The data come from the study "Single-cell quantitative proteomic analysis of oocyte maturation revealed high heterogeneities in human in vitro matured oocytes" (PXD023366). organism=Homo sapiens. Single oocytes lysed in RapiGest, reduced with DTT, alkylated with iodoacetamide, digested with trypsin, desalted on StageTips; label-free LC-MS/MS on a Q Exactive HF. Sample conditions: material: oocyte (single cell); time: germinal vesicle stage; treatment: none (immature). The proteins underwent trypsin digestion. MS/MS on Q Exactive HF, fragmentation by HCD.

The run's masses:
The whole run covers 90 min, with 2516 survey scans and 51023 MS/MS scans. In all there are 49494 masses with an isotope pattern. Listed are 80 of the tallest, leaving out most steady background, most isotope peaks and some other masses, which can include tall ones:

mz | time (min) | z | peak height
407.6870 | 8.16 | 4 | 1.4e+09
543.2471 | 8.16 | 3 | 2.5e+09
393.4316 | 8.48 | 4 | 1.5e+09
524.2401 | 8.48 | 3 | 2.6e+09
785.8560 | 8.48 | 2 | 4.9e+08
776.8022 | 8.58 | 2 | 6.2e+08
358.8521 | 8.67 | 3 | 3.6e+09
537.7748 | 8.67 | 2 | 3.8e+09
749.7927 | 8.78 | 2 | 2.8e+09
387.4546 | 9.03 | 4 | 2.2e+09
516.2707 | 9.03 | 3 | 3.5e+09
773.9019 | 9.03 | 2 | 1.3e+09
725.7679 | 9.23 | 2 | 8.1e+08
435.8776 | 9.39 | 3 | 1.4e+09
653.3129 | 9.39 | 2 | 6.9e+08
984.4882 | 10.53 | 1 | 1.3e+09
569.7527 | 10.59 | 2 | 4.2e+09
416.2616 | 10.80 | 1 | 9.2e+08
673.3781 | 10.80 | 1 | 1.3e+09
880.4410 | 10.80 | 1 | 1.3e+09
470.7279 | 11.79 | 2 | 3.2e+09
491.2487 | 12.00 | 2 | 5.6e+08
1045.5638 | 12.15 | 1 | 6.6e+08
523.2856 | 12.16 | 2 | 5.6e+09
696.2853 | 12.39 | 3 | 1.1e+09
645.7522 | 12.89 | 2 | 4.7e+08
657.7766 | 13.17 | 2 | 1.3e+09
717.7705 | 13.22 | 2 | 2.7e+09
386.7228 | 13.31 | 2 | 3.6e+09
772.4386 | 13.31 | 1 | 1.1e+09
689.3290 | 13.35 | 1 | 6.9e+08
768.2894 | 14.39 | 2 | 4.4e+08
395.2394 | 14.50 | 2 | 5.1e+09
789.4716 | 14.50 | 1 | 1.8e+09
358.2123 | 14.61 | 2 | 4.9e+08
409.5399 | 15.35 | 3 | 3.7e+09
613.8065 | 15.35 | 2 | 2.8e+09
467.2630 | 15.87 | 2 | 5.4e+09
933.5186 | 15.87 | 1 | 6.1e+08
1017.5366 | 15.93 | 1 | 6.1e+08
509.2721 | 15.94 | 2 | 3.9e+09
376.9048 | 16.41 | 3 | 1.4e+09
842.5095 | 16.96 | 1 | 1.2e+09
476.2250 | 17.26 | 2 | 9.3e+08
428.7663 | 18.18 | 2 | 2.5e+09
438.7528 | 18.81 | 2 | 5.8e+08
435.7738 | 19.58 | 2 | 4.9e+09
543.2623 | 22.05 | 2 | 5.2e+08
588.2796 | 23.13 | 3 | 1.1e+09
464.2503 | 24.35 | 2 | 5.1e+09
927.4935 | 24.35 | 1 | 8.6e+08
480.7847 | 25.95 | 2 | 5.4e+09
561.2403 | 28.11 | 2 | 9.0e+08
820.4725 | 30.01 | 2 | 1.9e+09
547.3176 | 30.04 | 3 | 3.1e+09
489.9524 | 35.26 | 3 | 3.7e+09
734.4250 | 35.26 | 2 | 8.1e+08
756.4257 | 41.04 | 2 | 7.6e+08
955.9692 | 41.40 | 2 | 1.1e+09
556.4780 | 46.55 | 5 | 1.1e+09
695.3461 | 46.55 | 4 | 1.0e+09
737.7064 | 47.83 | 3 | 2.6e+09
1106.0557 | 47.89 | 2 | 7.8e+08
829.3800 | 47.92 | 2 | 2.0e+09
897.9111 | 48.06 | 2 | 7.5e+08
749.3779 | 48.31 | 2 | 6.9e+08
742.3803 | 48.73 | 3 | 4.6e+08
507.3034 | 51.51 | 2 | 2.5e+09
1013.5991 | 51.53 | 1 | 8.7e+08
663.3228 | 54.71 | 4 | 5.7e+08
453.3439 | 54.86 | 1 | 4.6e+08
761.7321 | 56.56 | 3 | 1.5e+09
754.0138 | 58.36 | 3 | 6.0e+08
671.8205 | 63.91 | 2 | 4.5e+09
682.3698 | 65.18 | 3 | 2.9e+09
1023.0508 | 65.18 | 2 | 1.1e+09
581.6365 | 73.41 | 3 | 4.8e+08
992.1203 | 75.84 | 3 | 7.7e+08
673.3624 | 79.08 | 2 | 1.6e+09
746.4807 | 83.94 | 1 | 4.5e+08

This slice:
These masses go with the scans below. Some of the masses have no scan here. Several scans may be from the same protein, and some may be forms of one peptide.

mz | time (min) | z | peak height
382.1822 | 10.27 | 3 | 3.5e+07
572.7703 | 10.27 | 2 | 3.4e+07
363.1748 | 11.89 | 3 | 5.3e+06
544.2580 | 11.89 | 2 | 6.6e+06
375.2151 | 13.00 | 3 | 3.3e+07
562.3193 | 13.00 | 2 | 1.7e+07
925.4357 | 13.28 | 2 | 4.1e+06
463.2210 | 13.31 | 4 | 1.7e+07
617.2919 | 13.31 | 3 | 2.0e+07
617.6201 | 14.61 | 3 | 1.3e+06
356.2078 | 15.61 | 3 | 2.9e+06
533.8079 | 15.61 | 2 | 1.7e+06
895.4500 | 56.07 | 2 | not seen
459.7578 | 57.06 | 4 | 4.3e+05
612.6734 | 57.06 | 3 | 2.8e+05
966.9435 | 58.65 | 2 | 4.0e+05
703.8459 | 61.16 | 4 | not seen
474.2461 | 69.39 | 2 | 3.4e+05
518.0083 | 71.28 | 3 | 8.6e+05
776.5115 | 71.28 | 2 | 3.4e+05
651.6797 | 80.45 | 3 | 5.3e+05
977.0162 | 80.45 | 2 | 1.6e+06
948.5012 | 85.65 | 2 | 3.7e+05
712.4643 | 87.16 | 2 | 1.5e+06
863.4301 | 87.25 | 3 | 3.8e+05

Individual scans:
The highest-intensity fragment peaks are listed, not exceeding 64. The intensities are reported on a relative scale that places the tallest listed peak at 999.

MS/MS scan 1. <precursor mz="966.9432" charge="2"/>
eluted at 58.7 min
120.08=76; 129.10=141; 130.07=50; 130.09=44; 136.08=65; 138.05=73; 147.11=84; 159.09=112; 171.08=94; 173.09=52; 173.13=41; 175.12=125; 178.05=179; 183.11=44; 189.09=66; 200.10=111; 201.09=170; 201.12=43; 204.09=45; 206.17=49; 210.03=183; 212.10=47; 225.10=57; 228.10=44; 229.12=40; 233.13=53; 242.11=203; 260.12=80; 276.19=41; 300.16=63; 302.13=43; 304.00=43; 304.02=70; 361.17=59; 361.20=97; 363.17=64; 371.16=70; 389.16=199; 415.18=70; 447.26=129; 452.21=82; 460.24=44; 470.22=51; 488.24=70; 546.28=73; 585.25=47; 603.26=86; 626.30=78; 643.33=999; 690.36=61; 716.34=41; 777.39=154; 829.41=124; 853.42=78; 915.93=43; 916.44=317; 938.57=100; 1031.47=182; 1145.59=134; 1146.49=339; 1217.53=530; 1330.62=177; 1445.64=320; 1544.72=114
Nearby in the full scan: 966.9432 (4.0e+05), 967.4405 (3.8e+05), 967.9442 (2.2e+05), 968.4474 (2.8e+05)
Ion assignments: 159.09 W immonium, 171.08 b2-H2O, 173.09 TA internal, 175.12 y1, 189.09 b2, 201.09 AE internal, 201.12 EV-CO internal, 229.12 EV internal, 242.11 b3-H2O, 260.12 b3, 300.16 AEV internal, 302.13 TAE internal, 361.17 a4, 361.20 y2, 371.16 b4-H2O, 389.16 b4, 415.18 AEVD internal, 460.24 a5, 470.22 b5-H2O, 488.24 b5, 546.28 y4, 585.25 b6-H2O, 603.26 b6, 626.30 y5-NH3, 643.33 y5, 716.34 b7, 829.41 y6, 916.44 y7, 1031.47 y8, 1146.49 y9, 1217.53 y10, 1330.62 y11, 1445.64 y12, 1544.72 y13
Likeliest peptide: STAEVDLADDSWPGQWR
ID confidence: 0.99
From: NACHT, LRR and PYD domains-containing protein 13 (NLRP13, Q86W25)

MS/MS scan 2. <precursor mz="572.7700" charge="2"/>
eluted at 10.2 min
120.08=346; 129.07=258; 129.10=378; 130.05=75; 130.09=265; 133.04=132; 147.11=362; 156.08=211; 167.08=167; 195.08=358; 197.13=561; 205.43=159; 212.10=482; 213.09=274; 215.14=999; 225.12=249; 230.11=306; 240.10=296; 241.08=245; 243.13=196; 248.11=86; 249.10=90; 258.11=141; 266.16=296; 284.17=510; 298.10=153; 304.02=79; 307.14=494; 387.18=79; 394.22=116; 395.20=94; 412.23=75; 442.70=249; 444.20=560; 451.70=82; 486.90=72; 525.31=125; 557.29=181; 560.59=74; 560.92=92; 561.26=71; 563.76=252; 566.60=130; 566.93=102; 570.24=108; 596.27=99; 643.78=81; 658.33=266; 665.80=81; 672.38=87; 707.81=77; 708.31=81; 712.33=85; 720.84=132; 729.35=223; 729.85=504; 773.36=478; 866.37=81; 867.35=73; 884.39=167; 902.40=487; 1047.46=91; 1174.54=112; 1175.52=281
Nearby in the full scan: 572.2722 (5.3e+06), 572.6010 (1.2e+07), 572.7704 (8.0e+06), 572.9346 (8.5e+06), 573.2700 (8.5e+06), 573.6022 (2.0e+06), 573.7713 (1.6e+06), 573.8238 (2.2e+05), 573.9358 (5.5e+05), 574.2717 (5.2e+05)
Ion assignments: 129.10 y1-H2O, 130.09 y1-NH3, 133.04 C(cam) immonium, 147.11 y1, 215.14 a2, 225.12 b2-H2O, 243.13 b2, 307.14 y2, 387.18 y6 2+, 442.70 y7-H2O 2+, 444.20 y3, 451.70 y7 2+, 557.29 y4, 563.76 precursor-H2O 2+, 570.24 b5-H2O, 658.33 y5, 773.36 y6, 884.39 y7-H2O, 902.40 y7
Likeliest peptide: ELEDTLHC[+57.0215]K
ID confidence: 0.99
From: NACHT, LRR and PYD domains-containing protein 13 (NLRP13, Q86W25)

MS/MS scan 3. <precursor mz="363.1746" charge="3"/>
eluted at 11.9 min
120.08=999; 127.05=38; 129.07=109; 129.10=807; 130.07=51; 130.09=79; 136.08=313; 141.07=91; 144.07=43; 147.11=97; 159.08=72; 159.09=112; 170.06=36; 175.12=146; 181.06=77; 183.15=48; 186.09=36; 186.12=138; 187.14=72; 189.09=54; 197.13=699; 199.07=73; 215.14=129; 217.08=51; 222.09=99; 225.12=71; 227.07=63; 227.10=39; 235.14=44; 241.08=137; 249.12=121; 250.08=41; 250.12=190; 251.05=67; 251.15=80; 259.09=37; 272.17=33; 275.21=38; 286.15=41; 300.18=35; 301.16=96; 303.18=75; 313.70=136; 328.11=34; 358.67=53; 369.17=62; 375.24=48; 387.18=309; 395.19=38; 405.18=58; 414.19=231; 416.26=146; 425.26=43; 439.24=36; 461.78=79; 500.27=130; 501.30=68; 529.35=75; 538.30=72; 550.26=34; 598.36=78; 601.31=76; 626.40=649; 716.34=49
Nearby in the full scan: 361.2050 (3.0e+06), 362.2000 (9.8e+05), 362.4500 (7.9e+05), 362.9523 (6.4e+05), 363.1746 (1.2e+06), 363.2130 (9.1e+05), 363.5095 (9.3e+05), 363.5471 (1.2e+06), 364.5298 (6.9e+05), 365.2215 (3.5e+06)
Compared with scan 2, the neutral mass is about 57.02 Da lighter. The peaks in common include scan 2's y1. Shifted by that mass: that scan's y2 to 250.12, y3 to 387.18, y4 to 500.27, y5 to 601.31, y6 to 716.34.
Ion assignments: 129.10 y1-H2O, 130.09 y1-NH3, 147.11 y1, 215.14 a2, 225.12 b2-H2O, 250.12 y2, 301.16 y5 2+, 358.67 y6 2+, 369.17 y3-H2O, 387.18 y3, 414.19 y7-H2O 2+, 500.27 y4, 601.31 y5, 716.34 y6
Likeliest peptide: ELEDTLHCK
ID confidence: 0.99
From: NACHT, LRR and PYD domains-containing protein 13 (NLRP13, Q86W25)

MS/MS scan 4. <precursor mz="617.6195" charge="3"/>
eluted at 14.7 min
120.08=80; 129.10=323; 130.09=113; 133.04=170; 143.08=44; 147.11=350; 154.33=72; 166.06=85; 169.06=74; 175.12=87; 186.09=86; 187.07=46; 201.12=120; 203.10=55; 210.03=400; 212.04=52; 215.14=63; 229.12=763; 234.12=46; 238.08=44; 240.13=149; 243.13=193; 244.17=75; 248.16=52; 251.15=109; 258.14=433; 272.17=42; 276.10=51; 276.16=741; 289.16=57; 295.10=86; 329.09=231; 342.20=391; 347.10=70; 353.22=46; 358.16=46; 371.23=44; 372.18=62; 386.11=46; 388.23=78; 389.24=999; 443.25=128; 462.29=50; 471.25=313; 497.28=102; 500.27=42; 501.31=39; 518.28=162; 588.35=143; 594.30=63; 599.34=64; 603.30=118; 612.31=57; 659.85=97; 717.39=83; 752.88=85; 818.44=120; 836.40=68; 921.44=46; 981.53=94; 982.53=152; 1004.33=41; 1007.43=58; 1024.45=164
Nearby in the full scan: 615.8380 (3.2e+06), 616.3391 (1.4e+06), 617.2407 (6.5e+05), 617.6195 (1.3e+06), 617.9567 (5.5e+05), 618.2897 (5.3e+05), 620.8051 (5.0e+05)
Ion assignments: 129.10 y1-H2O, 130.09 y1-NH3, 133.04 C(cam) immonium, 147.11 y1, 169.06 b2-H2O, 187.07 b2, 329.09 b3-H2O, 347.10 b3, 386.11 b4-H2O, 497.28 y4, 594.30 y11-H2O 2+, 603.30 y11 2+, 612.31 y5, 659.85 y12 2+, 752.88 y14 2+, 836.40 y7
Likeliest peptide: EGC[+57.0215]GELANALSHN[+0.9840]HNVK
ID confidence: 0.95
From: NACHT, LRR and PYD domains-containing protein 13 (NLRP13, Q86W25)

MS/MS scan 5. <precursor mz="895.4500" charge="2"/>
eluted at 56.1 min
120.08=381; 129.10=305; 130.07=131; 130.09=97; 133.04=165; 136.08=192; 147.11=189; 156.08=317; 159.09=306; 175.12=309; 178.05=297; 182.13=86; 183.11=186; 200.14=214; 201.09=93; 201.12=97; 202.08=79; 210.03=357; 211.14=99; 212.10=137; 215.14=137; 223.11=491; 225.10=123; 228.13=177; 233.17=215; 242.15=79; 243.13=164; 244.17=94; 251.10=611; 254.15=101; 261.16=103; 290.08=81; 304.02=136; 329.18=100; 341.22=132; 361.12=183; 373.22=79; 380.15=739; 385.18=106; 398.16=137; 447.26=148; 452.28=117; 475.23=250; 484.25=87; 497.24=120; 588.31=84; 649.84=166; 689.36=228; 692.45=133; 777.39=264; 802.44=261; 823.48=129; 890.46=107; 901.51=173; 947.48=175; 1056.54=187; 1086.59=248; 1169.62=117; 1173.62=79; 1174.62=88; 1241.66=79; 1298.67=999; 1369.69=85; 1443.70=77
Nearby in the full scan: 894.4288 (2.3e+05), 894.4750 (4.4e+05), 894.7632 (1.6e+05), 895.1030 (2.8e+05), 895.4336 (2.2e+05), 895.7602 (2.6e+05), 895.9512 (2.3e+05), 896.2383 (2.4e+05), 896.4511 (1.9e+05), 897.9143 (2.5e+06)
Ion assignments: 120.08 F immonium, 133.04 C(cam) immonium, 201.12 y2-H2O, 233.17 a2, 261.16 b2, 329.18 y3-H2O, 947.48 b8, 1056.54 y10, 1169.62 y11, 1369.69 y13, 1443.70 b13
Likeliest peptide: FLC[+57.0215]EALGRPDGNLQSL
ID confidence: 0.85
From: NACHT, LRR and PYD domains-containing protein 13 (NLRP13, Q86W25)

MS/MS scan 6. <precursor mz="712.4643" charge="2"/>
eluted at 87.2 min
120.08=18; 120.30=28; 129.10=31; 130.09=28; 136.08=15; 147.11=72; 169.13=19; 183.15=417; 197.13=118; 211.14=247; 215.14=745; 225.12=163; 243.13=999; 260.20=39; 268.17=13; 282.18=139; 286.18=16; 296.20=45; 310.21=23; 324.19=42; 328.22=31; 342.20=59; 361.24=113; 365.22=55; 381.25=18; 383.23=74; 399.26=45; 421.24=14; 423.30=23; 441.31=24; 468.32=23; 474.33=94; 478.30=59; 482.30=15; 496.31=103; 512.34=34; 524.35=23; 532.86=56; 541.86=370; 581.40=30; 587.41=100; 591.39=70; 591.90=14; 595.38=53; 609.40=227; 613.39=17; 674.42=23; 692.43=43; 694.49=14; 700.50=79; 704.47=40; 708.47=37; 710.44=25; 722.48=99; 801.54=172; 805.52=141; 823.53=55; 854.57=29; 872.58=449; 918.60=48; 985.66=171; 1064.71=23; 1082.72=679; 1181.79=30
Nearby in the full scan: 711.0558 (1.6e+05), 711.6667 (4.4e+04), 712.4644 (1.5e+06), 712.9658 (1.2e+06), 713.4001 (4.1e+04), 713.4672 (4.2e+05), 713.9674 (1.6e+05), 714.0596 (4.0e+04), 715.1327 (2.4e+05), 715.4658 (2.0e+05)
Ion assignments: 129.10 y1-H2O, 130.09 y1-NH3, 147.11 y1, 169.13 VP-CO internal, 183.15 PL-CO internal, 197.13 VP internal, 211.14 PL internal, 215.14 a2, 225.12 b2-H2O, 243.13 b2, 260.20 y2, 268.17 LAT-H2O internal, 282.18 PLA internal, 286.18 LAT internal, 310.21 LVP internal, 324.19 b3-H2O, 328.22 TLL internal, 342.20 b3, 361.24 y3, 381.25 VPLA internal, 383.23 PLAT internal, 399.26 LATL internal, 421.24 b4-H2O, 423.30 LVPL internal, 441.31 TLLI internal, 474.33 y4, 496.31 PLATL internal, 532.86 y10-H2O 2+, 541.86 y10 2+, 587.41 y5, 609.40 PLATLL internal, 700.50 y6, 801.54 y7, 854.57 y8-H2O, 872.58 y8, 985.66 y9, 1064.71 y10-H2O, 1082.72 y10, 1181.79 y11
Likeliest peptide: ELVPLATLLITIK
ID confidence: 0.99
From: NACHT, LRR and PYD domains-containing protein 13 (NLRP13, Q86W25)

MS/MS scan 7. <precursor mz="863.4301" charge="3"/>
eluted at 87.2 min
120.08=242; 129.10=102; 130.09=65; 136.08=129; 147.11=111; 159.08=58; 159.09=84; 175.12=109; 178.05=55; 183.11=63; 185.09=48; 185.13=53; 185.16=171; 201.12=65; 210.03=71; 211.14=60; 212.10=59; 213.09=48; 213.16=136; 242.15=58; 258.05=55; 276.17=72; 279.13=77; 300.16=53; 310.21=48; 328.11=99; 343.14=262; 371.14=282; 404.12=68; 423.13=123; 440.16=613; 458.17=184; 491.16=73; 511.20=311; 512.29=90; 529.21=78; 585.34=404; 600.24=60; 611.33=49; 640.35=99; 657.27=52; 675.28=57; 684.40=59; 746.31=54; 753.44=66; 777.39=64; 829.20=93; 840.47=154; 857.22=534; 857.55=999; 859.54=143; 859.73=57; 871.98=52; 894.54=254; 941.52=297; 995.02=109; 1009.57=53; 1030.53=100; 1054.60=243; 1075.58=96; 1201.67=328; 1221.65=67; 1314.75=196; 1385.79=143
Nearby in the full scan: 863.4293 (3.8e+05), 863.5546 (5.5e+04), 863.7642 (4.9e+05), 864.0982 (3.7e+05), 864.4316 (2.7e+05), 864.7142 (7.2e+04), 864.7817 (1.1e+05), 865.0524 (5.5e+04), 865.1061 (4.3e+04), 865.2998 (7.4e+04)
Ion assignments: 120.08 F immonium, 159.08 SA internal, 175.12 y1, 183.11 LS-H2O internal, 185.13 LA internal, 201.12 LS internal, 242.15 IQ internal, 258.05 b2, 276.17 y2, 300.16 DLA internal, 343.14 a3, 371.14 b3, 404.12 C[+57.0215]QD internal, 440.16 b4-H2O, 458.17 b4, 491.16 SC[+57.0215]QD internal, 511.20 b5-H2O, 512.29 y4, 529.21 b5, 600.24 b6, 640.35 y5, 753.44 y6, 840.47 y7, 941.52 y8, 995.02 y17 2+, 1030.53 y18 2+, 1054.60 y9, 1201.67 y10, 1314.75 y11, 1385.79 y12
Likeliest peptide: C[+57.0215]N[-17.0265]LSAASC[+57.0215]QDLALFLTSIQHVTR
ID confidence: 0.75
From: NACHT, LRR and PYD domains-containing protein 13 (NLRP13, Q86W25), if the peptide is right

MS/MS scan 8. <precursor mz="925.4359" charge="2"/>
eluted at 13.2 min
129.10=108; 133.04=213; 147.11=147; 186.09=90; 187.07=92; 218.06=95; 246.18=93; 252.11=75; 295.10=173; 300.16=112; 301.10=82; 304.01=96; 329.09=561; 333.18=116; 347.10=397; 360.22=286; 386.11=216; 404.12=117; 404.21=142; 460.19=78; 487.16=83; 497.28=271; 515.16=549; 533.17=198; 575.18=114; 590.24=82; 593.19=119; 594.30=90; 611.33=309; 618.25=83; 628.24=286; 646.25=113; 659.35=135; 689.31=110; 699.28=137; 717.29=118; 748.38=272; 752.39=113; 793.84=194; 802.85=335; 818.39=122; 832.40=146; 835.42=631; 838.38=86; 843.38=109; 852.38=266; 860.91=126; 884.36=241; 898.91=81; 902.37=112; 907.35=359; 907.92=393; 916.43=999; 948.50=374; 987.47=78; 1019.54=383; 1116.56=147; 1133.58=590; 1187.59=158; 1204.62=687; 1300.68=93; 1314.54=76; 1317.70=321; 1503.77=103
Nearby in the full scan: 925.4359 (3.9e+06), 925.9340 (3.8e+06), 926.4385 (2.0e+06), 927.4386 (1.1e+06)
Relative to scan 4, this peptide measures about 0.98 Da lighter. Recurring here: that scan's b2, b3, y1 and y4. Moved by the same mass, divided by the ion's charge: that scan's y5 to 611.33, y7 to 835.42, y12 2+ to 659.35, y14 2+ to 752.39.
Ion assignments: 129.10 y1-H2O, 133.04 C(cam) immonium, 147.11 y1, 186.09 AN internal, 187.07 b2, 218.06 GC[+57.0215] internal, 246.18 y2, 252.11 HN internal, 300.16 GEL internal, 329.09 b3-H2O, 347.10 b3, 360.22 y3, 386.11 b4-H2O, 404.12 b4, 460.19 C[+57.0215]GEL internal, 497.28 y4, 515.16 b5-H2O, 533.17 b5, 594.30 y5-NH3, 611.33 y5, 618.25 a6, 628.24 b6-H2O, 646.25 b6, 659.35 y12 2+, 699.28 b7-H2O, 717.29 b7, 748.38 y6, 752.39 y14 2+, 793.84 b15-H2O 2+, 802.85 b15 2+, 818.39 y7-NH3, 832.40 y15 2+, 835.42 y7, 843.38 b16-H2O 2+, 852.38 b16 2+, 860.91 y16 2+, 884.36 b9-H2O, 902.37 b9, 916.43 precursor-H2O 2+, 948.50 y8, 1019.54 y9, 1116.56 y10-NH3, 1133.58 y10, 1187.59 y11-NH3, 1204.62 y11, 1300.68 y12-NH3, 1317.70 y12, 1503.77 y14
Likeliest peptide: EGC[+57.0215]GELANALSHNHNVK
ID confidence: 0.99
From: NACHT, LRR and PYD domains-containing protein 13 (NLRP13, Q86W25)

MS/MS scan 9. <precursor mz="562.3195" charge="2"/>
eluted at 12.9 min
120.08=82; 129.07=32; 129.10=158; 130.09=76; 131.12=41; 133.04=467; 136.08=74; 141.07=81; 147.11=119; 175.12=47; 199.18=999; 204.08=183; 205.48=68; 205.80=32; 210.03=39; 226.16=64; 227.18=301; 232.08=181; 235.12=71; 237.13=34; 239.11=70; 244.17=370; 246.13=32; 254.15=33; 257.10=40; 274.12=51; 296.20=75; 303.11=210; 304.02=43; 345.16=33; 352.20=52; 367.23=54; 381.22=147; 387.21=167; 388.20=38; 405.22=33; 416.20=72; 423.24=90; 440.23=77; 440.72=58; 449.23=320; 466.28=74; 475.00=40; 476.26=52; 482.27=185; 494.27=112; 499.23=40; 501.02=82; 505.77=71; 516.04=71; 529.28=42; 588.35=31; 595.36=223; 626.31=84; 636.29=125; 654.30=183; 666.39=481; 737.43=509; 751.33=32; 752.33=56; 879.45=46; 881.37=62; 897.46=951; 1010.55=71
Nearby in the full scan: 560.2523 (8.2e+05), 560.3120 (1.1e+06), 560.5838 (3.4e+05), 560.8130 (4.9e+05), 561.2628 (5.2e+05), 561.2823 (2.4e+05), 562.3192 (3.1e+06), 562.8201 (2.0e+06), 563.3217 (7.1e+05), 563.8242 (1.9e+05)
Ion assignments: 129.10 y1-H2O, 130.09 y1-NH3, 133.04 C(cam) immonium, 147.11 y1, 199.18 a2, 204.08 C[+57.0215]A-CO internal, 226.16 y2-H2O, 227.18 b2, 232.08 C[+57.0215]A internal, 235.12 HP internal, 239.11 TH internal, 244.17 y2, 246.13 LC[+57.0215]-CO internal, 274.12 LC[+57.0215] internal, 303.11 C[+57.0215]AA internal, 345.16 LC[+57.0215]A internal, 352.20 LTH internal, 381.22 y3, 387.21 b3, 416.20 LC[+57.0215]AA internal, 423.24 ALTH internal, 440.23 b4-H2O, 440.72 y8-NH3 2+, 449.23 y8 2+, 482.27 y4, 505.77 y9 2+, 529.28 b5, 595.36 y5, 666.39 y6, 737.43 y7, 879.45 y8-H2O, 897.46 y8, 1010.55 y9
Likeliest peptide: LLC[+57.0215]AALTHPK
ID confidence: 0.99
From: NACHT, LRR and PYD domains-containing protein 13 (NLRP13, Q86W25)

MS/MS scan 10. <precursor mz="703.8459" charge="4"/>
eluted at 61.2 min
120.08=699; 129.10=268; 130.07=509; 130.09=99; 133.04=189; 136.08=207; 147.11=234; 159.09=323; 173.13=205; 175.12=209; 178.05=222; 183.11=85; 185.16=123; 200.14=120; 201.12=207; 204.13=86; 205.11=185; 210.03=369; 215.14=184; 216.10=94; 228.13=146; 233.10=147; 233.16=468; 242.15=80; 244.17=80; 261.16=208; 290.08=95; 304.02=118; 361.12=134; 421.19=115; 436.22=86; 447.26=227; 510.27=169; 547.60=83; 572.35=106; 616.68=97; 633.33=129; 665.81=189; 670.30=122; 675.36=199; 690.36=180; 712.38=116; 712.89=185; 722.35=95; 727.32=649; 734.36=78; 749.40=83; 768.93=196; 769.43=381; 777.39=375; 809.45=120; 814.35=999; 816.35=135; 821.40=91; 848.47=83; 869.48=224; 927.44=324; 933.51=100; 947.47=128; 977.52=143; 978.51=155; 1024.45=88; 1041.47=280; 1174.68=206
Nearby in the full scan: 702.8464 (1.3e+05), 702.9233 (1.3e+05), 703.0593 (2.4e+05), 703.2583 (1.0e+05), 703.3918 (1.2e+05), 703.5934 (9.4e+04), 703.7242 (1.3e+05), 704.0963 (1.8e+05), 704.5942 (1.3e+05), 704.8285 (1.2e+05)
Ion assignments: 120.08 F immonium, 133.04 C(cam) immonium, 173.13 SL-CO internal, 175.12 y1, 183.11 SL-H2O internal, 200.14 NL-CO internal, 201.12 SL internal, 216.10 QS internal, 228.13 NL internal, 233.16 a2, 242.15 LQ internal, 261.16 b2, 290.08 C[+57.0215]E internal, 361.12 C[+57.0215]EA internal, 421.19 b3, 510.27 y4, 665.81 b12 2+, 670.30 y5, 722.35 b13 2+, 727.32 y6, 734.36 b6, 814.35 y7, 927.44 y8, 947.47 b8, 1024.45 y9-NH3, 1041.47 y9
Likeliest peptide: FLC[+57.0215]EALGRPDGNLQSLNLSGC[+57.0215]SFTR
ID confidence: 0.99
From: NACHT, LRR and PYD domains-containing protein 13 (NLRP13, Q86W25)

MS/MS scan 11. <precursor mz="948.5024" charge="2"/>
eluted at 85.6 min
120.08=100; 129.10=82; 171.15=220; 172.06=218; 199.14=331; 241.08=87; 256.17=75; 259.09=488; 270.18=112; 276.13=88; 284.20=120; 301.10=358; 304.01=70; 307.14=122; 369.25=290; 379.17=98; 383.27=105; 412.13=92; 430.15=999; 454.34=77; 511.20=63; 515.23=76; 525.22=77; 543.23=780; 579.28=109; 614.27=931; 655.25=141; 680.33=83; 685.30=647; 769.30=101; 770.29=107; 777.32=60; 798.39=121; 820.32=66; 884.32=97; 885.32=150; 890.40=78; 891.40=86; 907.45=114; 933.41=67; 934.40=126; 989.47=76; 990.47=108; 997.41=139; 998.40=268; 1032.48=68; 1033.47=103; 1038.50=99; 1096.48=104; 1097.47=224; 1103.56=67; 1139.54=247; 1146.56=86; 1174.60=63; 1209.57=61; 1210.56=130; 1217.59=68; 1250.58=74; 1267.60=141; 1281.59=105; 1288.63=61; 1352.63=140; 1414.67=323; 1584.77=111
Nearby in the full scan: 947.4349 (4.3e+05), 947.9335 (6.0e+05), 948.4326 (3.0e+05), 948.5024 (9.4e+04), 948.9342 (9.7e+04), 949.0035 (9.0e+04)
Ion assignments: 120.08 F immonium, 129.10 y1-H2O, 171.15 a2, 199.14 b2, 270.18 VLG internal, 284.20 LGI internal, 369.25 b4, 379.17 y3, 383.27 VLGI internal, 579.28 y5, 680.33 y6, 907.45 y8, 1038.50 y9, 1139.54 y10, 1250.58 y11-NH3, 1267.60 y11, 1414.67 y12, 1584.77 y14
Likeliest peptide: VVLGIFQTMNLTSLCEK
ID confidence: 0.99
From: NACHT, LRR and PYD domains-containing protein 13 (NLRP13, Q86W25)

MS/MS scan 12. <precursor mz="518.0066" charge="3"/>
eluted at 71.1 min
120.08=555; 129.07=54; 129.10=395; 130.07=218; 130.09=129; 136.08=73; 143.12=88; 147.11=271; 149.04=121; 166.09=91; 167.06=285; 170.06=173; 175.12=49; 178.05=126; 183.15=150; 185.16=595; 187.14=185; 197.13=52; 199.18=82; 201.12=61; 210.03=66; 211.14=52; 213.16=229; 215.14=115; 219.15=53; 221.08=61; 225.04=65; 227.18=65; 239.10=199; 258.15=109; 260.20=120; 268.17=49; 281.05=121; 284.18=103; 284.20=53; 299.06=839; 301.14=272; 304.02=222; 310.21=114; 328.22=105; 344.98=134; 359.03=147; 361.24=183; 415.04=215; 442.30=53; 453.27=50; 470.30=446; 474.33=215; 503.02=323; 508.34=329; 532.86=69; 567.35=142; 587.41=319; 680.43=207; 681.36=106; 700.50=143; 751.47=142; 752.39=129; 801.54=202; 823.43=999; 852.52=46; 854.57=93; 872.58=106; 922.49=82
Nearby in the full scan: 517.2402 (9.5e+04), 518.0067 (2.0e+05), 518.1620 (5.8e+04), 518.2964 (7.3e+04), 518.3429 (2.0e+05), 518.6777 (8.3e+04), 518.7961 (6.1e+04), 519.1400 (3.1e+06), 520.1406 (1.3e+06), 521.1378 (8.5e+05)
Compared with scan 6, this peptide measures about 128.08 Da heavier. Shared peaks include scan 6's y1, y2, y3, y4, y5, y6, y7 and y8. Moved by the same mass: scan 6's b3 to 470.30 (b4 here).
Ion assignments: 129.10 y1-H2O, 130.09 y1-NH3, 147.11 y1, 258.15 b2, 260.20 y2, 284.18 b5 2+, 310.21 LVP internal, 328.22 TLL internal, 361.24 y3, 442.30 a4, 453.27 b4-NH3, 470.30 b4, 474.33 y4, 532.86 y10-H2O 2+, 567.35 b5, 587.41 y5, 680.43 b6, 700.50 y6, 751.47 b7, 801.54 y7, 852.52 b8, 854.57 y8-H2O, 872.58 y8
Likeliest peptide: KELVPLATLLITIK
ID confidence: 0.99
From: NACHT, LRR and PYD domains-containing protein 13 (NLRP13, Q86W25)

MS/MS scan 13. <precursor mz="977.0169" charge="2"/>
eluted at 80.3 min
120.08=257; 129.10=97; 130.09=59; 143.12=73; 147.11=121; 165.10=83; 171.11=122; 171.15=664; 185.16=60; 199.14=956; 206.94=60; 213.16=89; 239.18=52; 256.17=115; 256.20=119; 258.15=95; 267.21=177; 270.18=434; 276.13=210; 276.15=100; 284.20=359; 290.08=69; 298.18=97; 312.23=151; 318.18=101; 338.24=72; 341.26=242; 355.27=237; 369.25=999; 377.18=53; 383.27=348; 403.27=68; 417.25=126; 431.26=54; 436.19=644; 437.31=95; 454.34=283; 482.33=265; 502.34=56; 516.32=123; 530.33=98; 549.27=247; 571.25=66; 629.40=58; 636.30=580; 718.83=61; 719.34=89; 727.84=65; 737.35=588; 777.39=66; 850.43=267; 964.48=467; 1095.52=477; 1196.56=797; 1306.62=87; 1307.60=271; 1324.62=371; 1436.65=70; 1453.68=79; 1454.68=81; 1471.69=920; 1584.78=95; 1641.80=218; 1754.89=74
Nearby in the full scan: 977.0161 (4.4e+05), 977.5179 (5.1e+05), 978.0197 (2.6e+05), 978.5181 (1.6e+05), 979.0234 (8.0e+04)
Against scan 11, this peptide measures about 57.03 Da heavier. The peaks in common include scan 11's b2 and b4. Moved by the same mass: that scan's y3 to 436.19, y5 to 636.30, y6 to 737.35, y8 to 964.48, y9 to 1095.52.
Ion assignments: 120.08 F immonium, 129.10 y1-H2O, 130.09 y1-NH3, 143.12 LG-CO internal, 147.11 y1, 171.11 LG internal, 171.15 a2, 185.16 VL-CO internal, 199.14 b2, 213.16 VL internal, 258.15 y2-H2O, 270.18 VLG internal, 276.13 FQ internal, 276.15 y2, 284.20 LGI internal, 290.08 C[+57.0215]E internal, 312.23 b3, 318.18 GIF internal, 341.26 a4, 369.25 b4, 377.18 FQT internal, 383.27 VLGI internal, 431.26 LGIF internal, 436.19 y3, 454.34 a5, 482.33 b5, 549.27 y4, 629.40 b6, 636.30 y5, 719.34 y6-H2O, 727.84 y12-NH3 2+, 737.35 y6, 850.43 y7, 964.48 y8, 1095.52 y9, 1196.56 y10, 1306.62 y11-H2O, 1307.60 y11-NH3, 1324.62 y11, 1453.68 y12-H2O, 1454.68 y12-NH3, 1471.69 y12, 1584.78 y13, 1641.80 y14, 1754.89 y15
Likeliest peptide: VVLGIFQTMNLTSLC[+57.0215]EK
ID confidence: 0.99
From: NACHT, LRR and PYD domains-containing protein 13 (NLRP13, Q86W25)

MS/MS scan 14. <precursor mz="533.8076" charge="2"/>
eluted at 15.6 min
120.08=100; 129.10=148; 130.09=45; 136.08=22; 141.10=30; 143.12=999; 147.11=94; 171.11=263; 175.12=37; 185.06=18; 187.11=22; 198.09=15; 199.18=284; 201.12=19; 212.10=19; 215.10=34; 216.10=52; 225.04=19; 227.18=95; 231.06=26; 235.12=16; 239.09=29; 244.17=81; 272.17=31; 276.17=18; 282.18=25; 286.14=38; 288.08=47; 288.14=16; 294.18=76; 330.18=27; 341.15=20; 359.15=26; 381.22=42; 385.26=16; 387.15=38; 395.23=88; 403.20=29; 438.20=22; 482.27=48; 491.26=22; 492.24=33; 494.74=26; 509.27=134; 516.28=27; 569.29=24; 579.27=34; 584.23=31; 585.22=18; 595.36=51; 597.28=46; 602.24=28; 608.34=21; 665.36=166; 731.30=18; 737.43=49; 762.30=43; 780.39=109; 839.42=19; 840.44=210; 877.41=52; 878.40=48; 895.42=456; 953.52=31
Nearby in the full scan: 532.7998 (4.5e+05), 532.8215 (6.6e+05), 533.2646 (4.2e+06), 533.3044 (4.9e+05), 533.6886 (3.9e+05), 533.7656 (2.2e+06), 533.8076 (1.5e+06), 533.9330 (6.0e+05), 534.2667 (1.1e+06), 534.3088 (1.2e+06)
Relative to scan 9, this peptide measures about 57.02 Da lighter. Shared peaks include that scan's b2, y1, y2, y3, y4, y5 and y7. Moved by the same mass: that scan's b3 to 330.18, y8 to 840.44, y9 to 953.52.
Ion assignments: 129.10 y1-H2O, 130.09 y1-NH3, 147.11 y1, 199.18 a2, 227.18 b2, 244.17 y2, 288.14 LCA internal, 330.18 b3, 381.22 y3, 482.27 y4, 595.36 y5, 737.43 y7, 840.44 y8, 953.52 y9
Likeliest peptide: LLCAALTHPK
ID confidence: 0.99
From: NACHT, LRR and PYD domains-containing protein 13 (NLRP13, Q86W25)

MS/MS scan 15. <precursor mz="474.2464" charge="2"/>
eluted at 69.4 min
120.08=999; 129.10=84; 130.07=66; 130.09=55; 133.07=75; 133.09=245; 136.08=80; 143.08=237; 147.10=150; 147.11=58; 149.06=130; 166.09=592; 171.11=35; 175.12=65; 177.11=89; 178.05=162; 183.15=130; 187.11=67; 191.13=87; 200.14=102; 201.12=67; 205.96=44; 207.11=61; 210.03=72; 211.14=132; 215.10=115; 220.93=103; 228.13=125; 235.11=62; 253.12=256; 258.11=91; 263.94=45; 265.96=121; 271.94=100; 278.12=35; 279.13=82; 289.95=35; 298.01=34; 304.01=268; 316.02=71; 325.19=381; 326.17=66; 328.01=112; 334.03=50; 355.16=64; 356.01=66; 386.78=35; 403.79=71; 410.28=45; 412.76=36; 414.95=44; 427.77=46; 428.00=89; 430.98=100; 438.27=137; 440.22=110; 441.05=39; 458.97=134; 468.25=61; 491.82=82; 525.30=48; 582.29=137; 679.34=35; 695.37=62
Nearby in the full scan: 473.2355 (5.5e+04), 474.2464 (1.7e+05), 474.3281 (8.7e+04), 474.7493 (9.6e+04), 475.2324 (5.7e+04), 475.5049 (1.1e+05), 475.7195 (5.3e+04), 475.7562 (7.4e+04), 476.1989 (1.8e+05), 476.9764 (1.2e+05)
Ion assignments: 120.08 F immonium, 143.08 b2, 166.09 y1, 235.11 y2-H2O, 253.12 y2, 258.11 b3, 325.19 PLN internal, 326.17 DPL internal, 355.16 b4, 438.27 PLNL internal, 440.22 DPLN internal, 468.25 b5, 525.30 PLNLS internal, 582.29 b6, 695.37 b7
Likeliest peptide: AADPLNLSF
ID confidence: 0.99
From: NACHT, LRR and PYD domains-containing protein 13 (NLRP13, Q86W25)

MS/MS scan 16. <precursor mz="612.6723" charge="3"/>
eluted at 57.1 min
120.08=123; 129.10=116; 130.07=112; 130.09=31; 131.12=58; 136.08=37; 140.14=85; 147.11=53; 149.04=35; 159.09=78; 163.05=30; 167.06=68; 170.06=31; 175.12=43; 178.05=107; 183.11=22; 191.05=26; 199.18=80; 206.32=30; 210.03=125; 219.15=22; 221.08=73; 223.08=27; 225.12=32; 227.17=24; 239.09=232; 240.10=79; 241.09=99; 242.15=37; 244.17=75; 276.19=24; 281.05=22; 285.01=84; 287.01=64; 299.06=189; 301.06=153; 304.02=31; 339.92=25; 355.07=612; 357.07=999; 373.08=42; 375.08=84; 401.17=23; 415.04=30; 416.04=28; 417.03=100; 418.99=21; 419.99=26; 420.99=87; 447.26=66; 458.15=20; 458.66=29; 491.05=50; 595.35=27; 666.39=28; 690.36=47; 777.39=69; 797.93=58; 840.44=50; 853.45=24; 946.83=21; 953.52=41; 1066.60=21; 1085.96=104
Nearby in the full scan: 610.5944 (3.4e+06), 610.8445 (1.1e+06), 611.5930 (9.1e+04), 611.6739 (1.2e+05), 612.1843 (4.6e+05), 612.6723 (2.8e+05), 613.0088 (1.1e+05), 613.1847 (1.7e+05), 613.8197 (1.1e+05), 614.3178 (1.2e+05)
Against scan 9, the neutral mass is about 712.37 Da heavier. The peaks in common include that scan's y1, y2, y5 and y6.
Ion assignments: 129.10 y1-H2O, 130.09 y1-NH3, 147.11 y1, 225.12 b2-NH3, 242.15 b2, 244.17 y2, 595.35 y5, 666.39 y6, 797.93 y15 2+, 840.44 y8, 853.45 y16-NH3 2+, 953.52 y9, 1066.60 y10
Likeliest peptide: LQDDGIKLLCAALTHPK
ID confidence: 0.90
From: NACHT, LRR and PYD domains-containing protein 13 (NLRP13, Q86W25)

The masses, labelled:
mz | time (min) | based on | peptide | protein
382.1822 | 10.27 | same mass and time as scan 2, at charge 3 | ELEDTLHC[+57.0215]K | NLRP13
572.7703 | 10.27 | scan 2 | ELEDTLHC[+57.0215]K | NLRP13
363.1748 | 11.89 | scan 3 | ELEDTLHCK | NLRP13
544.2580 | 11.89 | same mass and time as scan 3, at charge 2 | ELEDTLHCK | NLRP13
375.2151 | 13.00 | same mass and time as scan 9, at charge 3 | LLC[+57.0215]AALTHPK | NLRP13
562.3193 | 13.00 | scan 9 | LLC[+57.0215]AALTHPK | NLRP13
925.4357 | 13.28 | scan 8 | EGC[+57.0215]GELANALSHNHNVK | NLRP13
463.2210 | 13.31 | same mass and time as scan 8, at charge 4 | EGC[+57.0215]GELANALSHNHNVK | NLRP13
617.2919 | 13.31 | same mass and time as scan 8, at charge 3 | EGC[+57.0215]GELANALSHNHNVK | NLRP13
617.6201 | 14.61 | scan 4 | EGC[+57.0215]GELANALSHN[+0.9840]HNVK | NLRP13
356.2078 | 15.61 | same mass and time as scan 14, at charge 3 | LLCAALTHPK | NLRP13
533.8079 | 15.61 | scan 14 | LLCAALTHPK | NLRP13
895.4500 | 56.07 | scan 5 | FLC[+57.0215]EALGRPDGNLQSL | NLRP13
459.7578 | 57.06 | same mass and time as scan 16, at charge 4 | LQDDGIKLLCAALTHPK | NLRP13
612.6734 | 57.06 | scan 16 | LQDDGIKLLCAALTHPK | NLRP13
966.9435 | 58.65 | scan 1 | STAEVDLADDSWPGQWR | NLRP13
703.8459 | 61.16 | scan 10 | FLC[+57.0215]EALGRPDGNLQSLNLSGC[+57.0215]SFTR | NLRP13
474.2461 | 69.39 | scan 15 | AADPLNLSF | NLRP13
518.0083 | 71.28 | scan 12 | KELVPLATLLITIK | NLRP13
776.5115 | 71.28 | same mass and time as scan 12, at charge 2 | KELVPLATLLITIK | NLRP13
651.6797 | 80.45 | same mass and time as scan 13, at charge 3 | VVLGIFQTMNLTSLC[+57.0215]EK | NLRP13
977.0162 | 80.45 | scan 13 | VVLGIFQTMNLTSLC[+57.0215]EK | NLRP13
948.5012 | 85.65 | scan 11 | VVLGIFQTMNLTSLCEK | NLRP13
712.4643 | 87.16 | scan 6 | ELVPLATLLITIK | NLRP13
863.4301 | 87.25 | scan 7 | C[+57.0215]N[-17.0265]LSAASC[+57.0215]QDLALFLTSIQHVTR (uncertain) | NLRP13, if the peptide is right

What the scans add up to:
- Scans 1, 2, 3, 4, 5, 6, 8, 9, 10, 11, 12, 13, 14, 15 and 16: 11 peptides of NACHT, LRR and PYD domains-containing protein 13 (NLRP13, Q86W25). These scans cover residues 62-70, 84-100, 351-364, 465-481, 599-607, 850-866 and 914-955 of its 1043 residues. Scan 7 may belong here too.